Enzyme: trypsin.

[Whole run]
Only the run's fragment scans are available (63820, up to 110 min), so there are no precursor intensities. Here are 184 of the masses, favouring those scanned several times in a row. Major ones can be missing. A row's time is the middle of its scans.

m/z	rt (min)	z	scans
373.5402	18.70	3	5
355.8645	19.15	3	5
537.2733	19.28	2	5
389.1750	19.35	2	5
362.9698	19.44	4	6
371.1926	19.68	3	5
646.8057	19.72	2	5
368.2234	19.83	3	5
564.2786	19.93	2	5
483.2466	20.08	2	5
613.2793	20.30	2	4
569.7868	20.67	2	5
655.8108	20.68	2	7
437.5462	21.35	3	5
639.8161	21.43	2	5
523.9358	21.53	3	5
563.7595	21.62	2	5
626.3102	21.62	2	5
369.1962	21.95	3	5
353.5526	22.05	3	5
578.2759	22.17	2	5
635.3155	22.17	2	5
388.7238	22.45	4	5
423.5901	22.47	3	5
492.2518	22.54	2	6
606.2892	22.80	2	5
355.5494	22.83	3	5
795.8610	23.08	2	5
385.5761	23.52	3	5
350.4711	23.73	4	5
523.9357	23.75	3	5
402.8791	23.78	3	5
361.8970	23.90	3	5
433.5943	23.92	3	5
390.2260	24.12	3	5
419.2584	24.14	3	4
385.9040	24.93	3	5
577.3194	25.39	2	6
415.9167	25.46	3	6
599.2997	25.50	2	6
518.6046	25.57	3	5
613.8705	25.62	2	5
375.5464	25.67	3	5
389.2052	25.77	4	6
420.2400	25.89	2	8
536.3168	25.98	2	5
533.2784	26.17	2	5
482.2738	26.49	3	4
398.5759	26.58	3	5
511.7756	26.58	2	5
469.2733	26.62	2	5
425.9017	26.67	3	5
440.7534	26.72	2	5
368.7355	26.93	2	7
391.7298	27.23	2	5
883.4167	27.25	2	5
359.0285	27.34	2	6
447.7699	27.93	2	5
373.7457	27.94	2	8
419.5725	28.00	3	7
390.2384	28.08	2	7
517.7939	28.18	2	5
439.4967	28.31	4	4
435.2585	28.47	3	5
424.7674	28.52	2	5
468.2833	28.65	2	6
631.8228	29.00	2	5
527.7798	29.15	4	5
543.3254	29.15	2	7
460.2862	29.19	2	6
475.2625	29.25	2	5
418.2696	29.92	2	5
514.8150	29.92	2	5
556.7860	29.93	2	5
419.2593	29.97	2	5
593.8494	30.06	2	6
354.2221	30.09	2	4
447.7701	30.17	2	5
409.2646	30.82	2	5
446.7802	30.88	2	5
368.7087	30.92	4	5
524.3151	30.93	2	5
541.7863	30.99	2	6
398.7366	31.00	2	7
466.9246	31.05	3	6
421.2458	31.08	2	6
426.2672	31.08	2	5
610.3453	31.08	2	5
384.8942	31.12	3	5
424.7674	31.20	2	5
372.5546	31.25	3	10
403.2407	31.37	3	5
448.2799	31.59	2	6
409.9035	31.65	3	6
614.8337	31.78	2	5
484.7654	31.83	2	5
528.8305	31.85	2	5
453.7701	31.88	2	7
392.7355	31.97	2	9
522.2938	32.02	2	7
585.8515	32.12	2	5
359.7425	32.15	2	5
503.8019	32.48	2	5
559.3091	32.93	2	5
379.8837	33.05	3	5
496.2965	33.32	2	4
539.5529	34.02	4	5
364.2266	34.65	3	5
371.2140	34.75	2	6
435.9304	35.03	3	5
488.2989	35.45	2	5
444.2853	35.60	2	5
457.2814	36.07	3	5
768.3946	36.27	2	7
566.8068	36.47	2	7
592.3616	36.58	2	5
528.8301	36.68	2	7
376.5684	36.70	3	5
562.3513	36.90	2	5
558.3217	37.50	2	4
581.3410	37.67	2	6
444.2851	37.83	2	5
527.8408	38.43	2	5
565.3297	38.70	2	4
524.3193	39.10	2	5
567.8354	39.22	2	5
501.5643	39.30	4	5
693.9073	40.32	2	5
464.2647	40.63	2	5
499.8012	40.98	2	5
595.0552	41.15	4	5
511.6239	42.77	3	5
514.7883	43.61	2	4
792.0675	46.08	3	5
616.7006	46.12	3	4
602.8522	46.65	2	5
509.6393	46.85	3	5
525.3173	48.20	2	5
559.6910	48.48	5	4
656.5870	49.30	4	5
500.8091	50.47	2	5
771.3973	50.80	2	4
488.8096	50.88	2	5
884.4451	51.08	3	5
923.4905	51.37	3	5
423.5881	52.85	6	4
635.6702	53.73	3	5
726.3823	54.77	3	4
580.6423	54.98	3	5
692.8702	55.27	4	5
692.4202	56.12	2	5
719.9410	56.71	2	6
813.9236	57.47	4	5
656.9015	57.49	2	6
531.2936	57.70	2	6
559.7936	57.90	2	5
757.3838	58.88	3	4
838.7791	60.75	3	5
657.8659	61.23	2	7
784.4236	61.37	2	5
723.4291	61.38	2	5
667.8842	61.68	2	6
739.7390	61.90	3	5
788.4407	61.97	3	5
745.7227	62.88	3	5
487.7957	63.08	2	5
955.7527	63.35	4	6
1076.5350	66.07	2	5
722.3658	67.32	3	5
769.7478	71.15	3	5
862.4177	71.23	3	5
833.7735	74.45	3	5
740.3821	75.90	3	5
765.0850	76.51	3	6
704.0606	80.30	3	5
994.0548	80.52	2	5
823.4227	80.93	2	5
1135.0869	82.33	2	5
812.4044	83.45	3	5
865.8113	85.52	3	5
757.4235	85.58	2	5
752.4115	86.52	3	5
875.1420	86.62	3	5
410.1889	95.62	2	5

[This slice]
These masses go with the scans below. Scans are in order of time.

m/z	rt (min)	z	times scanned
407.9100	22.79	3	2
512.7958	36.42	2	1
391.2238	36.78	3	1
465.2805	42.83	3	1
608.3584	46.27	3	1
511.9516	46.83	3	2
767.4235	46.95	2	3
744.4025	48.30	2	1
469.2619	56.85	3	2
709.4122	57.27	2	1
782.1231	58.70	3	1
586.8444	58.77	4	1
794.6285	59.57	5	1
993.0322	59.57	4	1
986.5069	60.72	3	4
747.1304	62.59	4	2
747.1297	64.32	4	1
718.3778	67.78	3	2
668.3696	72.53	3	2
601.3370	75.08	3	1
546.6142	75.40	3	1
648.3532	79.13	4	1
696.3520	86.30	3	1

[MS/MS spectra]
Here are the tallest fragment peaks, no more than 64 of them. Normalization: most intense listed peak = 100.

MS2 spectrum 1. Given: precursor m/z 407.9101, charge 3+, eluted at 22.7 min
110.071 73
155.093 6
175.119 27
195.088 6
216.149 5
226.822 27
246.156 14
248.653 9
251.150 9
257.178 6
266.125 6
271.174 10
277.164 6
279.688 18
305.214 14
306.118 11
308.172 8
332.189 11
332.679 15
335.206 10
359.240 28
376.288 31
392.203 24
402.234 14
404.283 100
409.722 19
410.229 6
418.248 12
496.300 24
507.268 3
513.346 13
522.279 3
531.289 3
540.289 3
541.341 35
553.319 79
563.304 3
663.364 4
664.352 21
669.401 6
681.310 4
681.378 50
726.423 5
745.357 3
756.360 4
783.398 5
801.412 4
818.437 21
Ions assigned:
175.12 → y(1)
246.16 → y(2)
359.24 → y(3)
496.30 → y(4)
248.65 → y(4)(2+)
553.32 → y(5)
277.16 → y(5)(2+)
681.38 → y(6)
818.44 → y(7)
409.72 → y(7)(2+)
404.28 → b(1)
541.34 → b(2)
271.17 → b(2)(2+)
669.40 → b(3)
335.21 → b(3)(2+)
726.42 → b(4)
664.35 → y(6)-NH3
332.68 → y(6)-NH3(2+)
801.41 → y(7)-NH3
376.29 → a(1)
513.35 → a(2)
402.23 → parent-NH3(3+)
195.09 → int GH
251.15 → int HL
266.13 → int HQ
308.17 → int GHL
110.07 → Imm-H
305.21 → whole tag
Candidates:
* (+304.21)-VHQGHLAR (prob. 99%)

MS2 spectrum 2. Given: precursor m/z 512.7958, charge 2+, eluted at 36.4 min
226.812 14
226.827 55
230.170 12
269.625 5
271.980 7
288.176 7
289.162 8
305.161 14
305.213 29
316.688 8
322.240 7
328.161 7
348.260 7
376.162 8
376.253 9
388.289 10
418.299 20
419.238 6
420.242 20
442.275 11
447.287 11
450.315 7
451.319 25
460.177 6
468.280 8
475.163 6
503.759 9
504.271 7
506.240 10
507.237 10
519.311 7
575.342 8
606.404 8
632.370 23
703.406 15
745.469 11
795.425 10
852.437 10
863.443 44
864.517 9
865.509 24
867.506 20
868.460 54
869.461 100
Ions assigned:
376.25 → b(1)
447.29 → b(2)
575.34 → b(3)
632.37 → b(4)
703.41 → b(5)
305.16 → y(2)-NH3
348.26 → a(1)
305.21 → whole tag
Candidates:
* (+304.21)-AAQGAFR (prob. 90%)

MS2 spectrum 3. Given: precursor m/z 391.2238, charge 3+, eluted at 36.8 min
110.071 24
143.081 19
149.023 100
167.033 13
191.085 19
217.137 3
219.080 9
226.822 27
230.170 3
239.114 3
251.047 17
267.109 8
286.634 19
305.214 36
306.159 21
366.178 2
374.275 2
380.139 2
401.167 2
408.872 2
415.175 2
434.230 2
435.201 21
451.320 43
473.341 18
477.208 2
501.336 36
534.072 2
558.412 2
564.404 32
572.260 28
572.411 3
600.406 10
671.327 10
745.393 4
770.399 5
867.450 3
Ions assigned: none made
Candidates: unknown

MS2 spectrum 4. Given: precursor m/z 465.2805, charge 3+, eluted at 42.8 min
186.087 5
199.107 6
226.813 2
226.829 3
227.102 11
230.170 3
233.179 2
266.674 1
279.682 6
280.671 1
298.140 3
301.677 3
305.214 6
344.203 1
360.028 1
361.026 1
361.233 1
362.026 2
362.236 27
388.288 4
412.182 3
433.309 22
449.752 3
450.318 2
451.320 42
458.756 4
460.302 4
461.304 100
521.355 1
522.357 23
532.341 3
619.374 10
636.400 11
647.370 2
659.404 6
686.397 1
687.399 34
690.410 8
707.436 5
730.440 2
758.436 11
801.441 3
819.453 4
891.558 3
Ions assigned:
451.32 → y(1)
522.36 → y(2)
636.40 → y(3)
707.44 → y(4)
362.24 → b(1)
461.30 → b(2)
687.40 → b(4)
758.44 → b(5)
619.37 → y(3)-NH3
690.41 → y(4)-NH3
819.45 → y(5)-NH3
458.76 → y(6)-NH3(2+)
433.31 → a(2)
659.40 → a(4)
730.44 → a(5)
186.09 → int AN
199.11 → int PE-CO
227.10 → int PE
298.14 → int PEA
412.18 → int PEAN
305.21 → whole tag
Candidates:
* (+304.21)-GVPEANAK(+304.21) (prob. 99%)

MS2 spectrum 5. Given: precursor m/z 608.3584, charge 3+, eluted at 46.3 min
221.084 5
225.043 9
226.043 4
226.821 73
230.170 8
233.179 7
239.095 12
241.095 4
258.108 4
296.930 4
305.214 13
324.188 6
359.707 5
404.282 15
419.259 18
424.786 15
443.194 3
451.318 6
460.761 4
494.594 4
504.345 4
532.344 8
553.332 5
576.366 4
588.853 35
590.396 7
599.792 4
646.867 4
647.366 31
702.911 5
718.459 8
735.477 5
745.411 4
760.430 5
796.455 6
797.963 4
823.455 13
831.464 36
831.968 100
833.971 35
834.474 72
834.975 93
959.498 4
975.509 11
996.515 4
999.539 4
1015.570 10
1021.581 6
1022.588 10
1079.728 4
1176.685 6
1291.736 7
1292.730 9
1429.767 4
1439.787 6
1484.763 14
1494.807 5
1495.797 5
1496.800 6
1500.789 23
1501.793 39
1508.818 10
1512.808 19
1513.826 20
Ions assigned:
735.48 → y(3)
424.79 → y(4)(2+)
553.33 → y(6)(2+)
1176.69 → y(7)
588.85 → y(7)(2+)
1291.74 → y(8)
702.91 → y(9)(2+)
419.26 → b(1)
532.34 → b(2)
647.37 → b(3)
975.51 → b(6)
590.40 → y(2)-NH3
718.46 → y(3)-NH3
504.35 → a(2)
305.21 → whole tag
1292.73 → y(8) iso1
Candidates:
* (+304.21)-NIDAQEIQK(+304.21)R (prob. 99%)

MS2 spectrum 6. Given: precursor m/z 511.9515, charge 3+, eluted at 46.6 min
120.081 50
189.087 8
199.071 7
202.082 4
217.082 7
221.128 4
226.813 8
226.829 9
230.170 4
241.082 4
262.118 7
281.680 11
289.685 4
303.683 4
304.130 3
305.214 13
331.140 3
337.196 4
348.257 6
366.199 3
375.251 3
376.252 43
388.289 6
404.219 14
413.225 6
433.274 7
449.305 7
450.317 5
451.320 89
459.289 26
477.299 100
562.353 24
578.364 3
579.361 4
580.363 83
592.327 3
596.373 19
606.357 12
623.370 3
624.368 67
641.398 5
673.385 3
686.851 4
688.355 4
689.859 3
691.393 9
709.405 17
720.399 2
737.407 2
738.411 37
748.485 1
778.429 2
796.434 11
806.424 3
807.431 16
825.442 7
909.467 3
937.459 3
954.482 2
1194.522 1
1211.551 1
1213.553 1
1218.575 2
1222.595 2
Ions assigned:
451.32 → y(1)
580.36 → y(2)
709.41 → y(3)
796.43 → y(4)
376.25 → b(1)
477.30 → b(2)
624.37 → b(3)
738.41 → b(4)
825.44 → b(5)
954.48 → b(6)
562.35 → y(2)-H2O
281.68 → y(2)-H2O(2+)
691.39 → y(3)-H2O
778.43 → y(4)-H2O
459.29 → b(2)-H2O
606.36 → b(3)-H2O
720.40 → b(4)-H2O
807.43 → b(5)-H2O
937.46 → b(6)-NH3
348.26 → a(1)
449.31 → a(2)
596.37 → a(3)
189.09 → int SE-CO
199.07 → int SE-H2O
202.08 → int NS
217.08 → int SE
262.12 → int FN
120.08 → Imm-F
305.21 → whole tag
Candidates:
* (+304.21)-ATFNSEEK(+304.21) (prob. 99%)

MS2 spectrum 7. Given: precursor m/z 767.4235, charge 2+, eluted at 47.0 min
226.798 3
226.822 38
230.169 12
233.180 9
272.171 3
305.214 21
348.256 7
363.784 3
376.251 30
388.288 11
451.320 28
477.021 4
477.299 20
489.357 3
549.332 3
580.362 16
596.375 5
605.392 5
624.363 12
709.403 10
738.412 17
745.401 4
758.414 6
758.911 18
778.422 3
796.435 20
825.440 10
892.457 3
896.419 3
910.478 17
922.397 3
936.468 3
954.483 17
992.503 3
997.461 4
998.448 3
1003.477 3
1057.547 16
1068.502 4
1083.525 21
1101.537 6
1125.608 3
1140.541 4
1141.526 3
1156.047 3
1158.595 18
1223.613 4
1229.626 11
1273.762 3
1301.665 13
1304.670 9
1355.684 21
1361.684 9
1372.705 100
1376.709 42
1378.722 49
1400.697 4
Same neutral mass as scan 6, in a different charge state and at about the same time. Recurring here: scan 6's b(3), b(4), b(5), b(6), y(1), y(2), y(3) and y(4).
Ions assigned:
451.32 → y(1)
580.36 → y(2)
709.40 → y(3)
796.44 → y(4)
910.48 → y(5)
1057.55 → y(6)
1158.60 → y(7)
376.25 → b(1)
477.30 → b(2)
624.36 → b(3)
738.41 → b(4)
825.44 → b(5)
954.48 → b(6)
1083.53 → b(7)
778.42 → y(4)-H2O
936.47 → b(6)-H2O
348.26 → a(1)
596.38 → a(3)
758.41 → parent-H2O(2+)
758.91 → parent-NH3(2+)
305.21 → whole tag
Candidates:
* (+304.21)-ATFNSEEK(+304.21) (prob. 99%)

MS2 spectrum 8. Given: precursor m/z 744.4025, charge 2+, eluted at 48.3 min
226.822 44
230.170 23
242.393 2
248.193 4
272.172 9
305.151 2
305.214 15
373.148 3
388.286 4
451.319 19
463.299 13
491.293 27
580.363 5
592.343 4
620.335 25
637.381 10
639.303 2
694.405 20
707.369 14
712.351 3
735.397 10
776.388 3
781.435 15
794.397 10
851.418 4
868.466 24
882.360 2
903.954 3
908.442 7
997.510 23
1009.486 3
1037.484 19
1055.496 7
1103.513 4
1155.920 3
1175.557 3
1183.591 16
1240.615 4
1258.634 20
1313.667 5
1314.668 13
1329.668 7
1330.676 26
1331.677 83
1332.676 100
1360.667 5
Ions assigned:
451.32 → y(1)
580.36 → y(2)
637.38 → y(3)
694.41 → y(4)
781.44 → y(5)
868.47 → y(6)
997.51 → y(7)
491.29 → b(1)
620.34 → b(2)
707.37 → b(3)
794.40 → b(4)
851.42 → b(5)
908.44 → b(6)
1037.48 → b(7)
776.39 → b(4)-H2O
463.30 → a(1)
592.34 → a(2)
1009.49 → a(7)
735.40 → parent-H2O(2+)
305.21 → whole tag
Candidates:
* (+304.21)-WQ(+0.98)SSGGEK(+304.21) (prob. 99%)

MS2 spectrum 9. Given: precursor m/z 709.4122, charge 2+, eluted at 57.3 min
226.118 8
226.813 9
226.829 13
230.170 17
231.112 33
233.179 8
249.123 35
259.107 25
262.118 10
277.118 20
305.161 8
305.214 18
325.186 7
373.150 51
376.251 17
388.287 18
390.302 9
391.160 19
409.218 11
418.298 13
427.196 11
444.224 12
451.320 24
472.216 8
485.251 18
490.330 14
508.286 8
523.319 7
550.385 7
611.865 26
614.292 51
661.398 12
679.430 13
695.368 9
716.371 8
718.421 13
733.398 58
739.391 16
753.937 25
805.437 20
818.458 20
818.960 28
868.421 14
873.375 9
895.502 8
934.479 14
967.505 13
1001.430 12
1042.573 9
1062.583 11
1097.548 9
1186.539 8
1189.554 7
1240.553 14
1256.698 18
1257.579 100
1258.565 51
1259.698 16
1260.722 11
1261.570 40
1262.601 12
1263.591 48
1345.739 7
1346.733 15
Ions assigned:
451.32 → y(1)
550.39 → y(2)
679.43 → y(3)
895.50 → y(5)
1042.57 → y(6)
376.25 → b(1)
523.32 → b(2)
739.39 → b(4)
967.51 → b(6)
305.21 → whole tag
Candidates:
* (+304.21)-AFTDEVK(+304.21) (prob. 90%)
Likely co-fragmented peptide: (+304.21)-LQSGDEYFR, 2+, precursor 709.87. Ions: y(3) 485.25, y(4) 614.29, b(5) 805.44, y(7) 873.38, b(6) 934.48, y(8) 1001.43, b(7) 1097.55

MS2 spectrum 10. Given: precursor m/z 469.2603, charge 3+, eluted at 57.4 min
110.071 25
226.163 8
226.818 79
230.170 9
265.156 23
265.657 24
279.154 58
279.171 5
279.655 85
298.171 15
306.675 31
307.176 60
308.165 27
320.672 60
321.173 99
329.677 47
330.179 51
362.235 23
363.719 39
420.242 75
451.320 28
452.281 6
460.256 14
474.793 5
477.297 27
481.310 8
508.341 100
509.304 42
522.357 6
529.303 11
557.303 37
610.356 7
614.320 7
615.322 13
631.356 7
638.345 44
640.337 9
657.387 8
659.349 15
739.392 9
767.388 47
Ions assigned:
451.32 → y(1)
226.16 → y(1)(2+)
508.34 → y(2)
362.24 → b(1)
509.30 → b(2)
638.35 → b(3)
767.39 → b(4)
481.31 → a(2)
610.36 → a(3)
739.39 → a(4)
Candidates:
* (+304.21)-GFEEMGK(+304.21) (prob. 99%)

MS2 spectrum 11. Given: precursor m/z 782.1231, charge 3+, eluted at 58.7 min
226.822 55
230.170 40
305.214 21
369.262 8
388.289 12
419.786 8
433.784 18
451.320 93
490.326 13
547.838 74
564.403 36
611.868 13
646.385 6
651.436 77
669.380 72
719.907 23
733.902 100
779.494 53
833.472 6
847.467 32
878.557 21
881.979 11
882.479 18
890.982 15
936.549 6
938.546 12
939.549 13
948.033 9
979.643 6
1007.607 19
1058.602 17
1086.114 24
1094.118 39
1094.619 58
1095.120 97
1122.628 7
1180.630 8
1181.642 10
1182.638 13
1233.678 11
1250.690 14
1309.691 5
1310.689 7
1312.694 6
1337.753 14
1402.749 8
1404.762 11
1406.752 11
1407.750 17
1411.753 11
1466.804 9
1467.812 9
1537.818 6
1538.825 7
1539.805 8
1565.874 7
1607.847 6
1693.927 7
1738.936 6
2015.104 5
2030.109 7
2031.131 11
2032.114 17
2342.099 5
Ions assigned:
451.32 → y(1)
564.40 → y(2)
651.44 → y(3)
779.49 → y(4)
878.56 → y(5)
1007.61 → y(6)
1122.63 → y(7)
1250.69 → y(8)
1607.85 → y(11)
369.26 → b(1)(2+)
433.78 → b(2)(2+)
979.64 → b(3)
490.33 → b(3)(2+)
547.84 → b(4)(2+)
611.87 → b(5)(2+)
1337.75 → b(6)
669.38 → b(6)(2+)
1466.80 → b(7)
733.90 → b(7)(2+)
1565.87 → b(8)
1693.93 → b(9)
847.47 → b(9)(2+)
890.98 → b(10)(2+)
881.98 → b(10)-H2O(2+)
305.21 → whole tag
882.48 → b(10)-H2O(2+) iso1
1467.81 → b(7) iso1
Candidates:
* (+304.21)-K(+304.21)ELDQDEVQSLK(+304.21) (prob. 99%)

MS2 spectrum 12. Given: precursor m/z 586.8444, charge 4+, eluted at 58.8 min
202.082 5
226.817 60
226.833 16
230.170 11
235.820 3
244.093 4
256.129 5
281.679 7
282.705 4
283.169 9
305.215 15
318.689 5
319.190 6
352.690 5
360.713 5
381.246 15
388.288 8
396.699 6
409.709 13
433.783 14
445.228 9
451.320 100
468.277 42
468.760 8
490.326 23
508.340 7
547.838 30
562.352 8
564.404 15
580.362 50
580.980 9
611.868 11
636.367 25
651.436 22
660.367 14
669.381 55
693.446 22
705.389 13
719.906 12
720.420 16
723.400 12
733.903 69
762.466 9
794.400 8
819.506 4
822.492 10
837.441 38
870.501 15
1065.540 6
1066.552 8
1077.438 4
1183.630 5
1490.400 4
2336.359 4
Same neutral mass as scan 11, in a different charge state and at about the same time. Shared peaks include scan 11's b(3)(2+), b(4)(2+), b(5)(2+), b(6)(2+), b(7)(2+), y(1), y(2) and y(3).
Ions assigned:
451.32 → y(1)
564.40 → y(2)
282.71 → y(2)(2+)
651.44 → y(3)
433.78 → b(2)(2+)
490.33 → b(3)(2+)
547.84 → b(4)(2+)
611.87 → b(5)(2+)
669.38 → b(6)(2+)
733.90 → b(7)(2+)
762.47 → y(4)-NH3
381.25 → y(4)-H2O(2+)
244.09 → int DQ
305.22 → whole tag
Candidates:
* (+304.21)-K(+304.21)ELDQDEVQSLK(+304.21) (prob. 99%)
Likely co-fragmented peptide: (+304.21)-YPASNVEIEK(+304.21), 3+, precursor 586.67. Ions: y(2) 580.36, b(3) 636.37, y(3) 693.45, b(4) 723.40, y(4) 822.49, b(5) 837.44

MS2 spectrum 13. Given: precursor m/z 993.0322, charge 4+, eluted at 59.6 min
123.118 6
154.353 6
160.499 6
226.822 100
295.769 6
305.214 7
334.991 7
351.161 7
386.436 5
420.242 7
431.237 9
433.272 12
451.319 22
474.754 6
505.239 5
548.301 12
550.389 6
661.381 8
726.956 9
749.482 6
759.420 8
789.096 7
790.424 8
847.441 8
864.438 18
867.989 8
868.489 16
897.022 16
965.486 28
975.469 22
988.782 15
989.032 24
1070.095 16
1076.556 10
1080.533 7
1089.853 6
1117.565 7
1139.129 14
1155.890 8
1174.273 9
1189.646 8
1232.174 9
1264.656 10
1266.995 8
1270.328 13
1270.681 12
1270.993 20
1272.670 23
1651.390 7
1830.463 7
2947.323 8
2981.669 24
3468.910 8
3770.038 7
Ions assigned:
451.32 → y(1)
550.39 → y(2)
749.48 → y(4)
726.96 → y(8)(2+)
897.02 → y(12)(2+)
1070.10 → y(16)(2+)
759.42 → y(17)(3+)
420.24 → b(1)
548.30 → b(3)
661.38 → b(4)
790.42 → b(5)
1076.56 → b(8)
1189.65 → b(9)
1080.53 → b(19)-NH3(2+)
988.78 → parent-NH3(4+)
305.21 → whole tag
989.03 → parent-NH3(4+) iso1
Candidates:
* (+304.21)-DAGIEASQIGYVNAHGTSTPAGDK(+304.21)AEAQAVK(+304.21) (prob. 90%)

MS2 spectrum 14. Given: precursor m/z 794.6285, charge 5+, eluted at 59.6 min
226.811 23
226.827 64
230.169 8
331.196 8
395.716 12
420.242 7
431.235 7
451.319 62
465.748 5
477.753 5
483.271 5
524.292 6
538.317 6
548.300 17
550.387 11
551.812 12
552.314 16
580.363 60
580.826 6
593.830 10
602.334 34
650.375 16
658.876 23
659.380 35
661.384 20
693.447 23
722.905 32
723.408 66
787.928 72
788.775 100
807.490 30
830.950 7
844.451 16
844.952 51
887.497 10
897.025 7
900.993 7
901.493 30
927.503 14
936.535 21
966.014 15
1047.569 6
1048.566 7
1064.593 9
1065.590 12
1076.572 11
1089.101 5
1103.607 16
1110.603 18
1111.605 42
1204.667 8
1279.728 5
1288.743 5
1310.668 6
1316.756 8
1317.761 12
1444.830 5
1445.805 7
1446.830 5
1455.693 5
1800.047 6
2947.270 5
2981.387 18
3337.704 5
Same neutral mass as scan 13, at another charge and at about the same time. The peaks in common include that scan's b(1), b(3), b(4), y(1), y(2) and y(12)(2+).
Ions assigned:
451.32 → y(1)
550.39 → y(2)
897.03 → y(12)(2+)
927.50 → y(22)(3+)
420.24 → b(1)
548.30 → b(3)
661.38 → b(4)
Candidates:
* (+304.21)-DAGIEASQIGYVNAHGTSTPAGDK(+304.21)AEAQAVK(+304.21) (prob. 90%)
Likely co-fragmented peptide: (+304.21)-DRPSGTAITLQENLEK(+304.21), 3+, precursor 794.12. Ions: y(2) 580.36, y(3) 693.45, y(4) 807.49, y(5) 936.54, y(6) 1064.59, b(10) 1316.76

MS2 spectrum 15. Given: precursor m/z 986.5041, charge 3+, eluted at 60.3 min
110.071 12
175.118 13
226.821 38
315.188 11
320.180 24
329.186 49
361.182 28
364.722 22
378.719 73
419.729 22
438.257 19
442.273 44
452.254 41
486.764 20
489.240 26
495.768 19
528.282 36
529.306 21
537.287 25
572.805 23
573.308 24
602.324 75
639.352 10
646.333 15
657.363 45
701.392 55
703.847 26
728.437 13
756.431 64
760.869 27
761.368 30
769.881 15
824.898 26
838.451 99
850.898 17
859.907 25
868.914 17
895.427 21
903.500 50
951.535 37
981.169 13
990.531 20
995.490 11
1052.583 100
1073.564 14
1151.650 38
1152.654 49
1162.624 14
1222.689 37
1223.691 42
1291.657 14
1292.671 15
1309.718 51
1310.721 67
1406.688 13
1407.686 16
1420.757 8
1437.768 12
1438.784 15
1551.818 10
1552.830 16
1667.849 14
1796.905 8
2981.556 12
Ions assigned:
175.12 → y(1)
361.18 → y(3)
489.24 → y(4)
602.32 → y(5)
701.39 → y(6)
838.45 → y(7)
419.73 → y(7)(2+)
951.54 → y(8)
1052.58 → y(9)
1151.65 → y(10)
1222.69 → y(11)
1309.72 → y(12)
1437.77 → y(13)
1551.82 → y(14)
442.27 → b(1)
529.31 → b(2)
657.36 → b(3)
329.19 → b(3)(2+)
756.43 → b(4)
378.72 → b(4)(2+)
903.50 → b(5)
452.25 → b(5)(2+)
990.53 → b(6)
495.77 → b(6)(2+)
1162.62 → b(8)
1291.66 → b(9)
646.33 → b(9)(2+)
1406.69 → b(10)
703.85 → b(10)(2+)
760.87 → b(11)(2+)
824.90 → b(12)(2+)
1420.76 → y(13)-NH3
639.35 → b(3)-H2O
320.18 → b(3)-H2O(2+)
486.76 → b(6)-H2O(2+)
1073.56 → b(7)-H2O
537.29 → b(7)-H2O(2+)
572.81 → b(8)-H2O(2+)
859.91 → b(13)-NH3(2+)
728.44 → a(4)
110.07 → Imm-H
573.31 → b(8)-H2O(2+) iso1
761.37 → b(11)(2+) iso1
1152.65 → y(10) iso1
1223.69 → y(11) iso1
1292.67 → b(9) iso1
1310.72 → y(12) iso1
1407.69 → b(10) iso1
1552.83 → y(14) iso1
Candidates:
* (+304.21)-HSQVFSTAEDNQSAVTIHVLQGER (prob. 99%)

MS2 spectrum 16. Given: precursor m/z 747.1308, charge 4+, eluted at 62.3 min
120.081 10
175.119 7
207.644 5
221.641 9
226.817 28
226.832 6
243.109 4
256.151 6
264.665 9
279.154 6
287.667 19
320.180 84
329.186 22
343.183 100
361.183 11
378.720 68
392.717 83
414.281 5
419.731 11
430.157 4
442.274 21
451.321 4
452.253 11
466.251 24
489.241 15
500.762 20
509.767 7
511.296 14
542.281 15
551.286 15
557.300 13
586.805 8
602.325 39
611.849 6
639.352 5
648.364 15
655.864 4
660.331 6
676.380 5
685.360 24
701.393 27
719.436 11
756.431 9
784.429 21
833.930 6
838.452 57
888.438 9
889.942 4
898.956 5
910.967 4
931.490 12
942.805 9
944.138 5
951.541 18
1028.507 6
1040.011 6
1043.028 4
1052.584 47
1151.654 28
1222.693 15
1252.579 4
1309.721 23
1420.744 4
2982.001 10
Against scan 15, this peptide measures about 28.00 Da heavier. Shared peaks include that scan's y(6), y(7), y(7)(2+), y(8), y(9), y(10), y(11) and y(12). Shifted by that mass, divided by the ion's charge: that scan's b(2) to 557.30, b(3) to 685.36, b(3)(2+) to 343.18, b(4) to 784.43, b(4)(2+) to 392.72.
Ions assigned:
175.12 → y(1)
361.18 → y(3)
489.24 → y(4)
602.33 → y(5)
701.39 → y(6)
838.45 → y(7)
419.73 → y(7)(2+)
951.54 → y(8)
1052.58 → y(9)
1151.65 → y(10)
1222.69 → y(11)
611.85 → y(11)(2+)
1309.72 → y(12)
833.93 → y(15)(2+)
442.27 → b(1)
221.64 → b(1)(2+)
557.30 → b(2)
279.15 → b(2)(2+)
685.36 → b(3)
343.18 → b(3)(2+)
784.43 → b(4)
392.72 → b(4)(2+)
931.49 → b(5)
466.25 → b(5)(2+)
509.77 → b(6)(2+)
660.33 → b(9)(2+)
1420.74 → y(13)-NH3
889.94 → y(16)-NH3(2+)
500.76 → b(6)-H2O(2+)
551.29 → b(7)-H2O(2+)
586.81 → b(8)-H2O(2+)
414.28 → a(1)
756.43 → a(4)
243.11 → int NQ
430.16 → int AEDN
120.08 → Imm-F
Candidates:
* (+304.21)-HS(+27.99)QVFSTAEDNQSAVTIHVLQGER (prob. 90%)

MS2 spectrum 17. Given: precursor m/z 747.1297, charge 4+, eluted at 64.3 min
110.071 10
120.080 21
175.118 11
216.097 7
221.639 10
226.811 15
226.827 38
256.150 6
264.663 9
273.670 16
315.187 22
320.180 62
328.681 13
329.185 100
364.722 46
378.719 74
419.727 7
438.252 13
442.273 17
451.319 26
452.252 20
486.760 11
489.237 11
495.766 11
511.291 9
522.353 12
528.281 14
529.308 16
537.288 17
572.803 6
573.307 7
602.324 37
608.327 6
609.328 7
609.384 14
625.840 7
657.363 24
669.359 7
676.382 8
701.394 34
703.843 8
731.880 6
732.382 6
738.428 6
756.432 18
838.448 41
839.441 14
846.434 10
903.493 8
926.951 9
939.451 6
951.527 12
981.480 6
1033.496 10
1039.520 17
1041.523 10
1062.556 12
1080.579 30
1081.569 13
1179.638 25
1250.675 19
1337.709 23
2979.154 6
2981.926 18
Same precursor as scan 16, but 2 min later. A modification may sit on another residue here, which would move the fragments between the two sites. The peaks in common include scan 16's b(1)(2+), y(1), y(4), y(5), y(6), y(7), y(7)(2+) and y(8).
Ions assigned:
175.12 → y(1)
489.24 → y(4)
602.32 → y(5)
701.39 → y(6)
838.45 → y(7)
419.73 → y(7)(2+)
951.53 → y(8)
1080.58 → y(9)
1179.64 → y(10)
1250.68 → y(11)
625.84 → y(11)(2+)
1337.71 → y(12)
669.36 → y(12)(2+)
442.27 → b(1)
221.64 → b(1)(2+)
529.31 → b(2)
657.36 → b(3)
329.19 → b(3)(2+)
756.43 → b(4)
378.72 → b(4)(2+)
903.49 → b(5)
452.25 → b(5)(2+)
495.77 → b(6)(2+)
703.84 → b(10)(2+)
1062.56 → y(9)-H2O
939.45 → y(17)-NH3(2+)
1033.50 → y(19)-NH3(2+)
511.29 → b(2)-H2O
256.15 → b(2)-H2O(2+)
320.18 → b(3)-H2O(2+)
738.43 → b(4)-H2O
486.76 → b(6)-H2O(2+)
537.29 → b(7)-H2O(2+)
572.80 → b(8)-H2O(2+)
573.31 → b(8)-NH3(2+)
216.10 → int SQ
110.07 → Imm-H
120.08 → Imm-F
Candidates:
* (+304.21)-HSQVFSTAEDNQSAVT(+27.99)IHVLQGER (prob. 90%)

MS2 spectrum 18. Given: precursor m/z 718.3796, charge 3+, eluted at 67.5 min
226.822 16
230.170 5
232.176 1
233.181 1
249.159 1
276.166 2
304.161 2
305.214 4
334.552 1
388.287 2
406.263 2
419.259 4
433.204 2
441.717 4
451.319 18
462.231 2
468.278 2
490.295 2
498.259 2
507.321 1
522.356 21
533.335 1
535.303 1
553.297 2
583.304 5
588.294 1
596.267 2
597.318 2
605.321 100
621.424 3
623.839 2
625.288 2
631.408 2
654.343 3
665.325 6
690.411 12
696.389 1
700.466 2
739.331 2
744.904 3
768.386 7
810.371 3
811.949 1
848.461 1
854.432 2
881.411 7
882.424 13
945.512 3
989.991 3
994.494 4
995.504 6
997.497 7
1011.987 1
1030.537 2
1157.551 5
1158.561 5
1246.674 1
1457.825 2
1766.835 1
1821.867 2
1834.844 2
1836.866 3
Ions assigned:
304.16 → y(2)
433.20 → y(3)
596.27 → y(4)
1246.67 → y(7)
623.84 → y(7)(2+)
744.90 → y(9)(2+)
665.33 → b(3)
305.21 → whole tag
Candidates:
* (+304.21)-MNDIEAFK(+304.21)YEER (prob. 90%)
Likely co-fragmented peptide: (+304.21)-YDANNIYLAANYGETR, 3+, precursor 718.02. Ions: y(2) 276.17, y(4) 462.23, b(2) 583.30, b(3) 654.34, y(6) 739.33, b(4) 768.39, y(7) 810.37, y(8) 881.41, b(5) 882.42, y(9) 994.49, b(6) 995.50, y(10) 1157.55

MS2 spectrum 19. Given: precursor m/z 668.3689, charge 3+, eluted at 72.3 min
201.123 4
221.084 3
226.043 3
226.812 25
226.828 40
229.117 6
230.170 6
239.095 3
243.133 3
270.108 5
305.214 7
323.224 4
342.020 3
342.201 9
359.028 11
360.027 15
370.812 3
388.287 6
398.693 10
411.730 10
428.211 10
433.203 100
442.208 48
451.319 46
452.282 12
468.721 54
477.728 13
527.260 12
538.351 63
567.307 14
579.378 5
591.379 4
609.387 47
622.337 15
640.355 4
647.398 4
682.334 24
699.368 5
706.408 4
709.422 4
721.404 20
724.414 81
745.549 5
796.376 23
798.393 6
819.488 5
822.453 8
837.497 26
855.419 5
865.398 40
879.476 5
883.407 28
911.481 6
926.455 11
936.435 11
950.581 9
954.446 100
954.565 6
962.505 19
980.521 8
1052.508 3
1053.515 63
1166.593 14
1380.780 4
Ions assigned:
451.32 → y(1)
538.35 → y(2)
609.39 → y(3)
724.41 → y(4)
837.50 → y(5)
950.58 → y(6)
452.28 → b(1)
567.31 → b(2)
682.33 → b(3)
796.38 → b(4)
883.41 → b(5)
954.45 → b(6)
1053.52 → b(7)
1166.59 → b(8)
591.38 → y(3)-H2O
706.41 → y(4)-H2O
819.49 → y(5)-H2O
865.40 → b(5)-H2O
936.44 → b(6)-H2O
855.42 → a(5)
926.46 → a(6)
201.12 → int IN(+0.98)-CO
229.12 → int IN(+0.98)
342.20 → int LIN(+0.98)
305.21 → whole tag
Candidates:
* (+304.21)-FDDNSAVLIN(+0.98)ASK(+304.21) (prob. 99%)

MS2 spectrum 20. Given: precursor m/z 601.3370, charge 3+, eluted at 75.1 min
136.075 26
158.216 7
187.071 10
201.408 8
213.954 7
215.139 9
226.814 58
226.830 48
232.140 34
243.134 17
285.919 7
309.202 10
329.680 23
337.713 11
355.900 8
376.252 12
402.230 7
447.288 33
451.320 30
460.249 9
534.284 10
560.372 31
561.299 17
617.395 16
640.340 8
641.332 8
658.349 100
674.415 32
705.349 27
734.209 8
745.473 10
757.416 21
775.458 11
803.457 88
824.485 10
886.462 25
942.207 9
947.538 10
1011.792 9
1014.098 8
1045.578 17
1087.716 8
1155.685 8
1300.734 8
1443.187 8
Ions assigned:
232.14 → y(2)
460.25 → y(4)
561.30 → y(5)
658.35 → y(6)
329.68 → y(6)(2+)
757.42 → y(7)
886.46 → y(8)
376.25 → b(1)
447.29 → b(2)
560.37 → b(3)
617.40 → b(4)
674.42 → b(5)
803.46 → b(6)
1045.58 → b(8)
640.34 → y(6)-H2O
775.46 → a(6)
187.07 → int GE
215.14 → int TL
243.13 → int EI
Candidates:
* (+304.21)-AALGGEIEVPTLDGR (prob. 99%)

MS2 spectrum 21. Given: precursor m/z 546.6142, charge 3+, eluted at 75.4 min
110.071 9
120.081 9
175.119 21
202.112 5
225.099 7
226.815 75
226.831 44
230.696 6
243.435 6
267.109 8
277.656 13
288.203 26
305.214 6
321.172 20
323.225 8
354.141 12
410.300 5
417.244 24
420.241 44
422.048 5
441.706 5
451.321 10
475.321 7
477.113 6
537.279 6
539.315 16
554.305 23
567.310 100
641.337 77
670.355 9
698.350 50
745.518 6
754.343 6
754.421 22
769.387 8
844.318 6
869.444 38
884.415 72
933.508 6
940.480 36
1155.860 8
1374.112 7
Ions assigned:
175.12 → y(1)
288.20 → y(2)
417.24 → y(3)
554.31 → y(4)
277.66 → y(4)(2+)
641.34 → y(5)
321.17 → y(5)(2+)
754.42 → y(6)
869.44 → y(7)
940.48 → y(8)
420.24 → b(1)
567.31 → b(2)
698.35 → b(3)
769.39 → b(4)
884.42 → b(5)
537.28 → y(4)-NH3
539.32 → a(2)
670.36 → a(3)
225.10 → int SH
267.11 → int HE
354.14 → int SHE
110.07 → Imm-H
120.08 → Imm-F
305.21 → whole tag
Candidates:
* (+304.21)-DFMADISHELR (prob. 99%)

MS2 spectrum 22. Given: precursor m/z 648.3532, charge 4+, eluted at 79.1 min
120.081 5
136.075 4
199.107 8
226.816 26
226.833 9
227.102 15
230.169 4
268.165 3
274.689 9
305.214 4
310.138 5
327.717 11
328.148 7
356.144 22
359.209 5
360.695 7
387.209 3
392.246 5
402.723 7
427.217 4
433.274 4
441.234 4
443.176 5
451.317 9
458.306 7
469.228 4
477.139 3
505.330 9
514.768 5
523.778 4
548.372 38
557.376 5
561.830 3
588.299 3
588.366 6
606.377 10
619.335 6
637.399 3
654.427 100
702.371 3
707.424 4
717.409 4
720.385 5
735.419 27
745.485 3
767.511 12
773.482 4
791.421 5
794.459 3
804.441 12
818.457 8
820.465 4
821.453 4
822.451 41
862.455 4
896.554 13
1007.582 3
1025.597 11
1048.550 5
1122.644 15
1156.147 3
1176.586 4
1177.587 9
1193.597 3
Ions assigned:
451.32 → y(1)
548.37 → y(2)
274.69 → y(2)(2+)
433.27 → b(1)
619.34 → b(3)
720.39 → b(4)
791.42 → b(5)
862.46 → b(6)
1193.60 → b(9)
702.37 → b(4)-H2O
120.08 → Imm-F
136.08 → Imm-Y
305.21 → whole tag
Candidates:
* (+304.21)-QADTAATTEPTEVFYLPK(+304.21) (prob. 90%)
Likely co-fragmented peptide: (+304.21)-SLTESPEEIPVALVR, 3+, precursor 648.70. Ions: y(4) 458.31, b(2) 505.33, y(5) 557.38, b(3) 606.38, y(6) 654.43, b(4) 735.42, y(7) 767.51, b(5) 822.45, y(8) 896.55, y(9) 1025.60, b(7) 1048.55, y(10) 1122.64, b(8) 1177.59

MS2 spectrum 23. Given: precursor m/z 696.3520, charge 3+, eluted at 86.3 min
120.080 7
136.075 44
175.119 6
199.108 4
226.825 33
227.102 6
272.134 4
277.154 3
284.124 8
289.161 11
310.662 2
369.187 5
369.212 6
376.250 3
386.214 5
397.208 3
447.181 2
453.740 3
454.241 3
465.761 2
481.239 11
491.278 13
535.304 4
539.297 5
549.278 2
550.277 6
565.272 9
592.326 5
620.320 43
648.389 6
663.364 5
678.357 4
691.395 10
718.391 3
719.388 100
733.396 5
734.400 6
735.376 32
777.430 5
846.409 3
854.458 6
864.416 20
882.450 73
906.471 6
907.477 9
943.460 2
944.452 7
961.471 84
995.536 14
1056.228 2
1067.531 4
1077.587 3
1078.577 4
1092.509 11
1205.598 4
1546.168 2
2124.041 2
Ions assigned:
175.12 → y(1)
289.16 → y(2)
565.27 → y(4)
678.36 → y(5)
735.38 → y(6)
864.42 → y(7)
961.47 → y(8)
481.24 → y(8)(2+)
1092.51 → y(9)
1205.60 → y(10)
376.25 → b(1)
491.28 → b(2)
620.32 → b(3)
719.39 → b(4)
882.45 → b(5)
995.54 → b(6)
272.13 → y(2)-NH3
846.41 → y(7)-H2O
943.46 → y(8)-H2O
944.45 → y(8)-NH3
592.33 → a(3)
691.40 → a(4)
854.46 → a(5)
199.11 → int PE-CO
227.10 → int PE
277.15 → int YL
284.12 → int PEG
397.21 → int PEGL
120.08 → Imm-F
136.08 → Imm-Y
Candidates:
* (+304.21)-ADEVYLMPEGLFENR (prob. 99%)
Likely co-fragmented peptide: (+304.21)-TELEELGFEALYPNR, 3+, precursor 695.70. Ions: y(3) 386.21, b(2) 535.30, y(4) 549.28, b(3) 648.39, y(6) 733.40, b(4) 777.43, b(5) 906.47

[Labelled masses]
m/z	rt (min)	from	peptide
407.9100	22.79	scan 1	(+304.21)-VHQGHLAR
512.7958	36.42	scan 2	(+304.21)-AAQGAFR
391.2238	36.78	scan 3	unknown
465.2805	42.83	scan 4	(+304.21)-GVPEANAK(+304.21)
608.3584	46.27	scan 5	(+304.21)-NIDAQEIQK(+304.21)R
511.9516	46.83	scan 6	(+304.21)-ATFNSEEK(+304.21)
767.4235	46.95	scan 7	(+304.21)-ATFNSEEK(+304.21)
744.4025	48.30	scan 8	(+304.21)-WQ(+0.98)SSGGEK(+304.21)
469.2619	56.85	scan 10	(+304.21)-GFEEMGK(+304.21)
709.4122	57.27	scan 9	(+304.21)-AFTDEVK(+304.21)
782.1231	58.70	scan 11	(+304.21)-K(+304.21)ELDQDEVQSLK(+304.21)
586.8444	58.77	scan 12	(+304.21)-K(+304.21)ELDQDEVQSLK(+304.21)
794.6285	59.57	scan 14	(+304.21)-DAGIEASQIGYVNAHGTSTPAGDK(+304.21)AEAQAVK(+304.21)
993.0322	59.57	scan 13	(+304.21)-DAGIEASQIGYVNAHGTSTPAGDK(+304.21)AEAQAVK(+304.21)
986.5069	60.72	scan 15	(+304.21)-HSQVFSTAEDNQSAVTIHVLQGER
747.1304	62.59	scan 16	(+304.21)-HS(+27.99)QVFSTAEDNQSAVTIHVLQGER
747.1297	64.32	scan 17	(+304.21)-HSQVFSTAEDNQSAVT(+27.99)IHVLQGER
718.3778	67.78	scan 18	(+304.21)-MNDIEAFK(+304.21)YEER
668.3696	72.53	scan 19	(+304.21)-FDDNSAVLIN(+0.98)ASK(+304.21)
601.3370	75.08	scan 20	(+304.21)-AALGGEIEVPTLDGR
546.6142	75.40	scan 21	(+304.21)-DFMADISHELR
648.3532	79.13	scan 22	(+304.21)-QADTAATTEPTEVFYLPK(+304.21)
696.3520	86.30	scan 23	(+304.21)-ADEVYLMPEGLFENR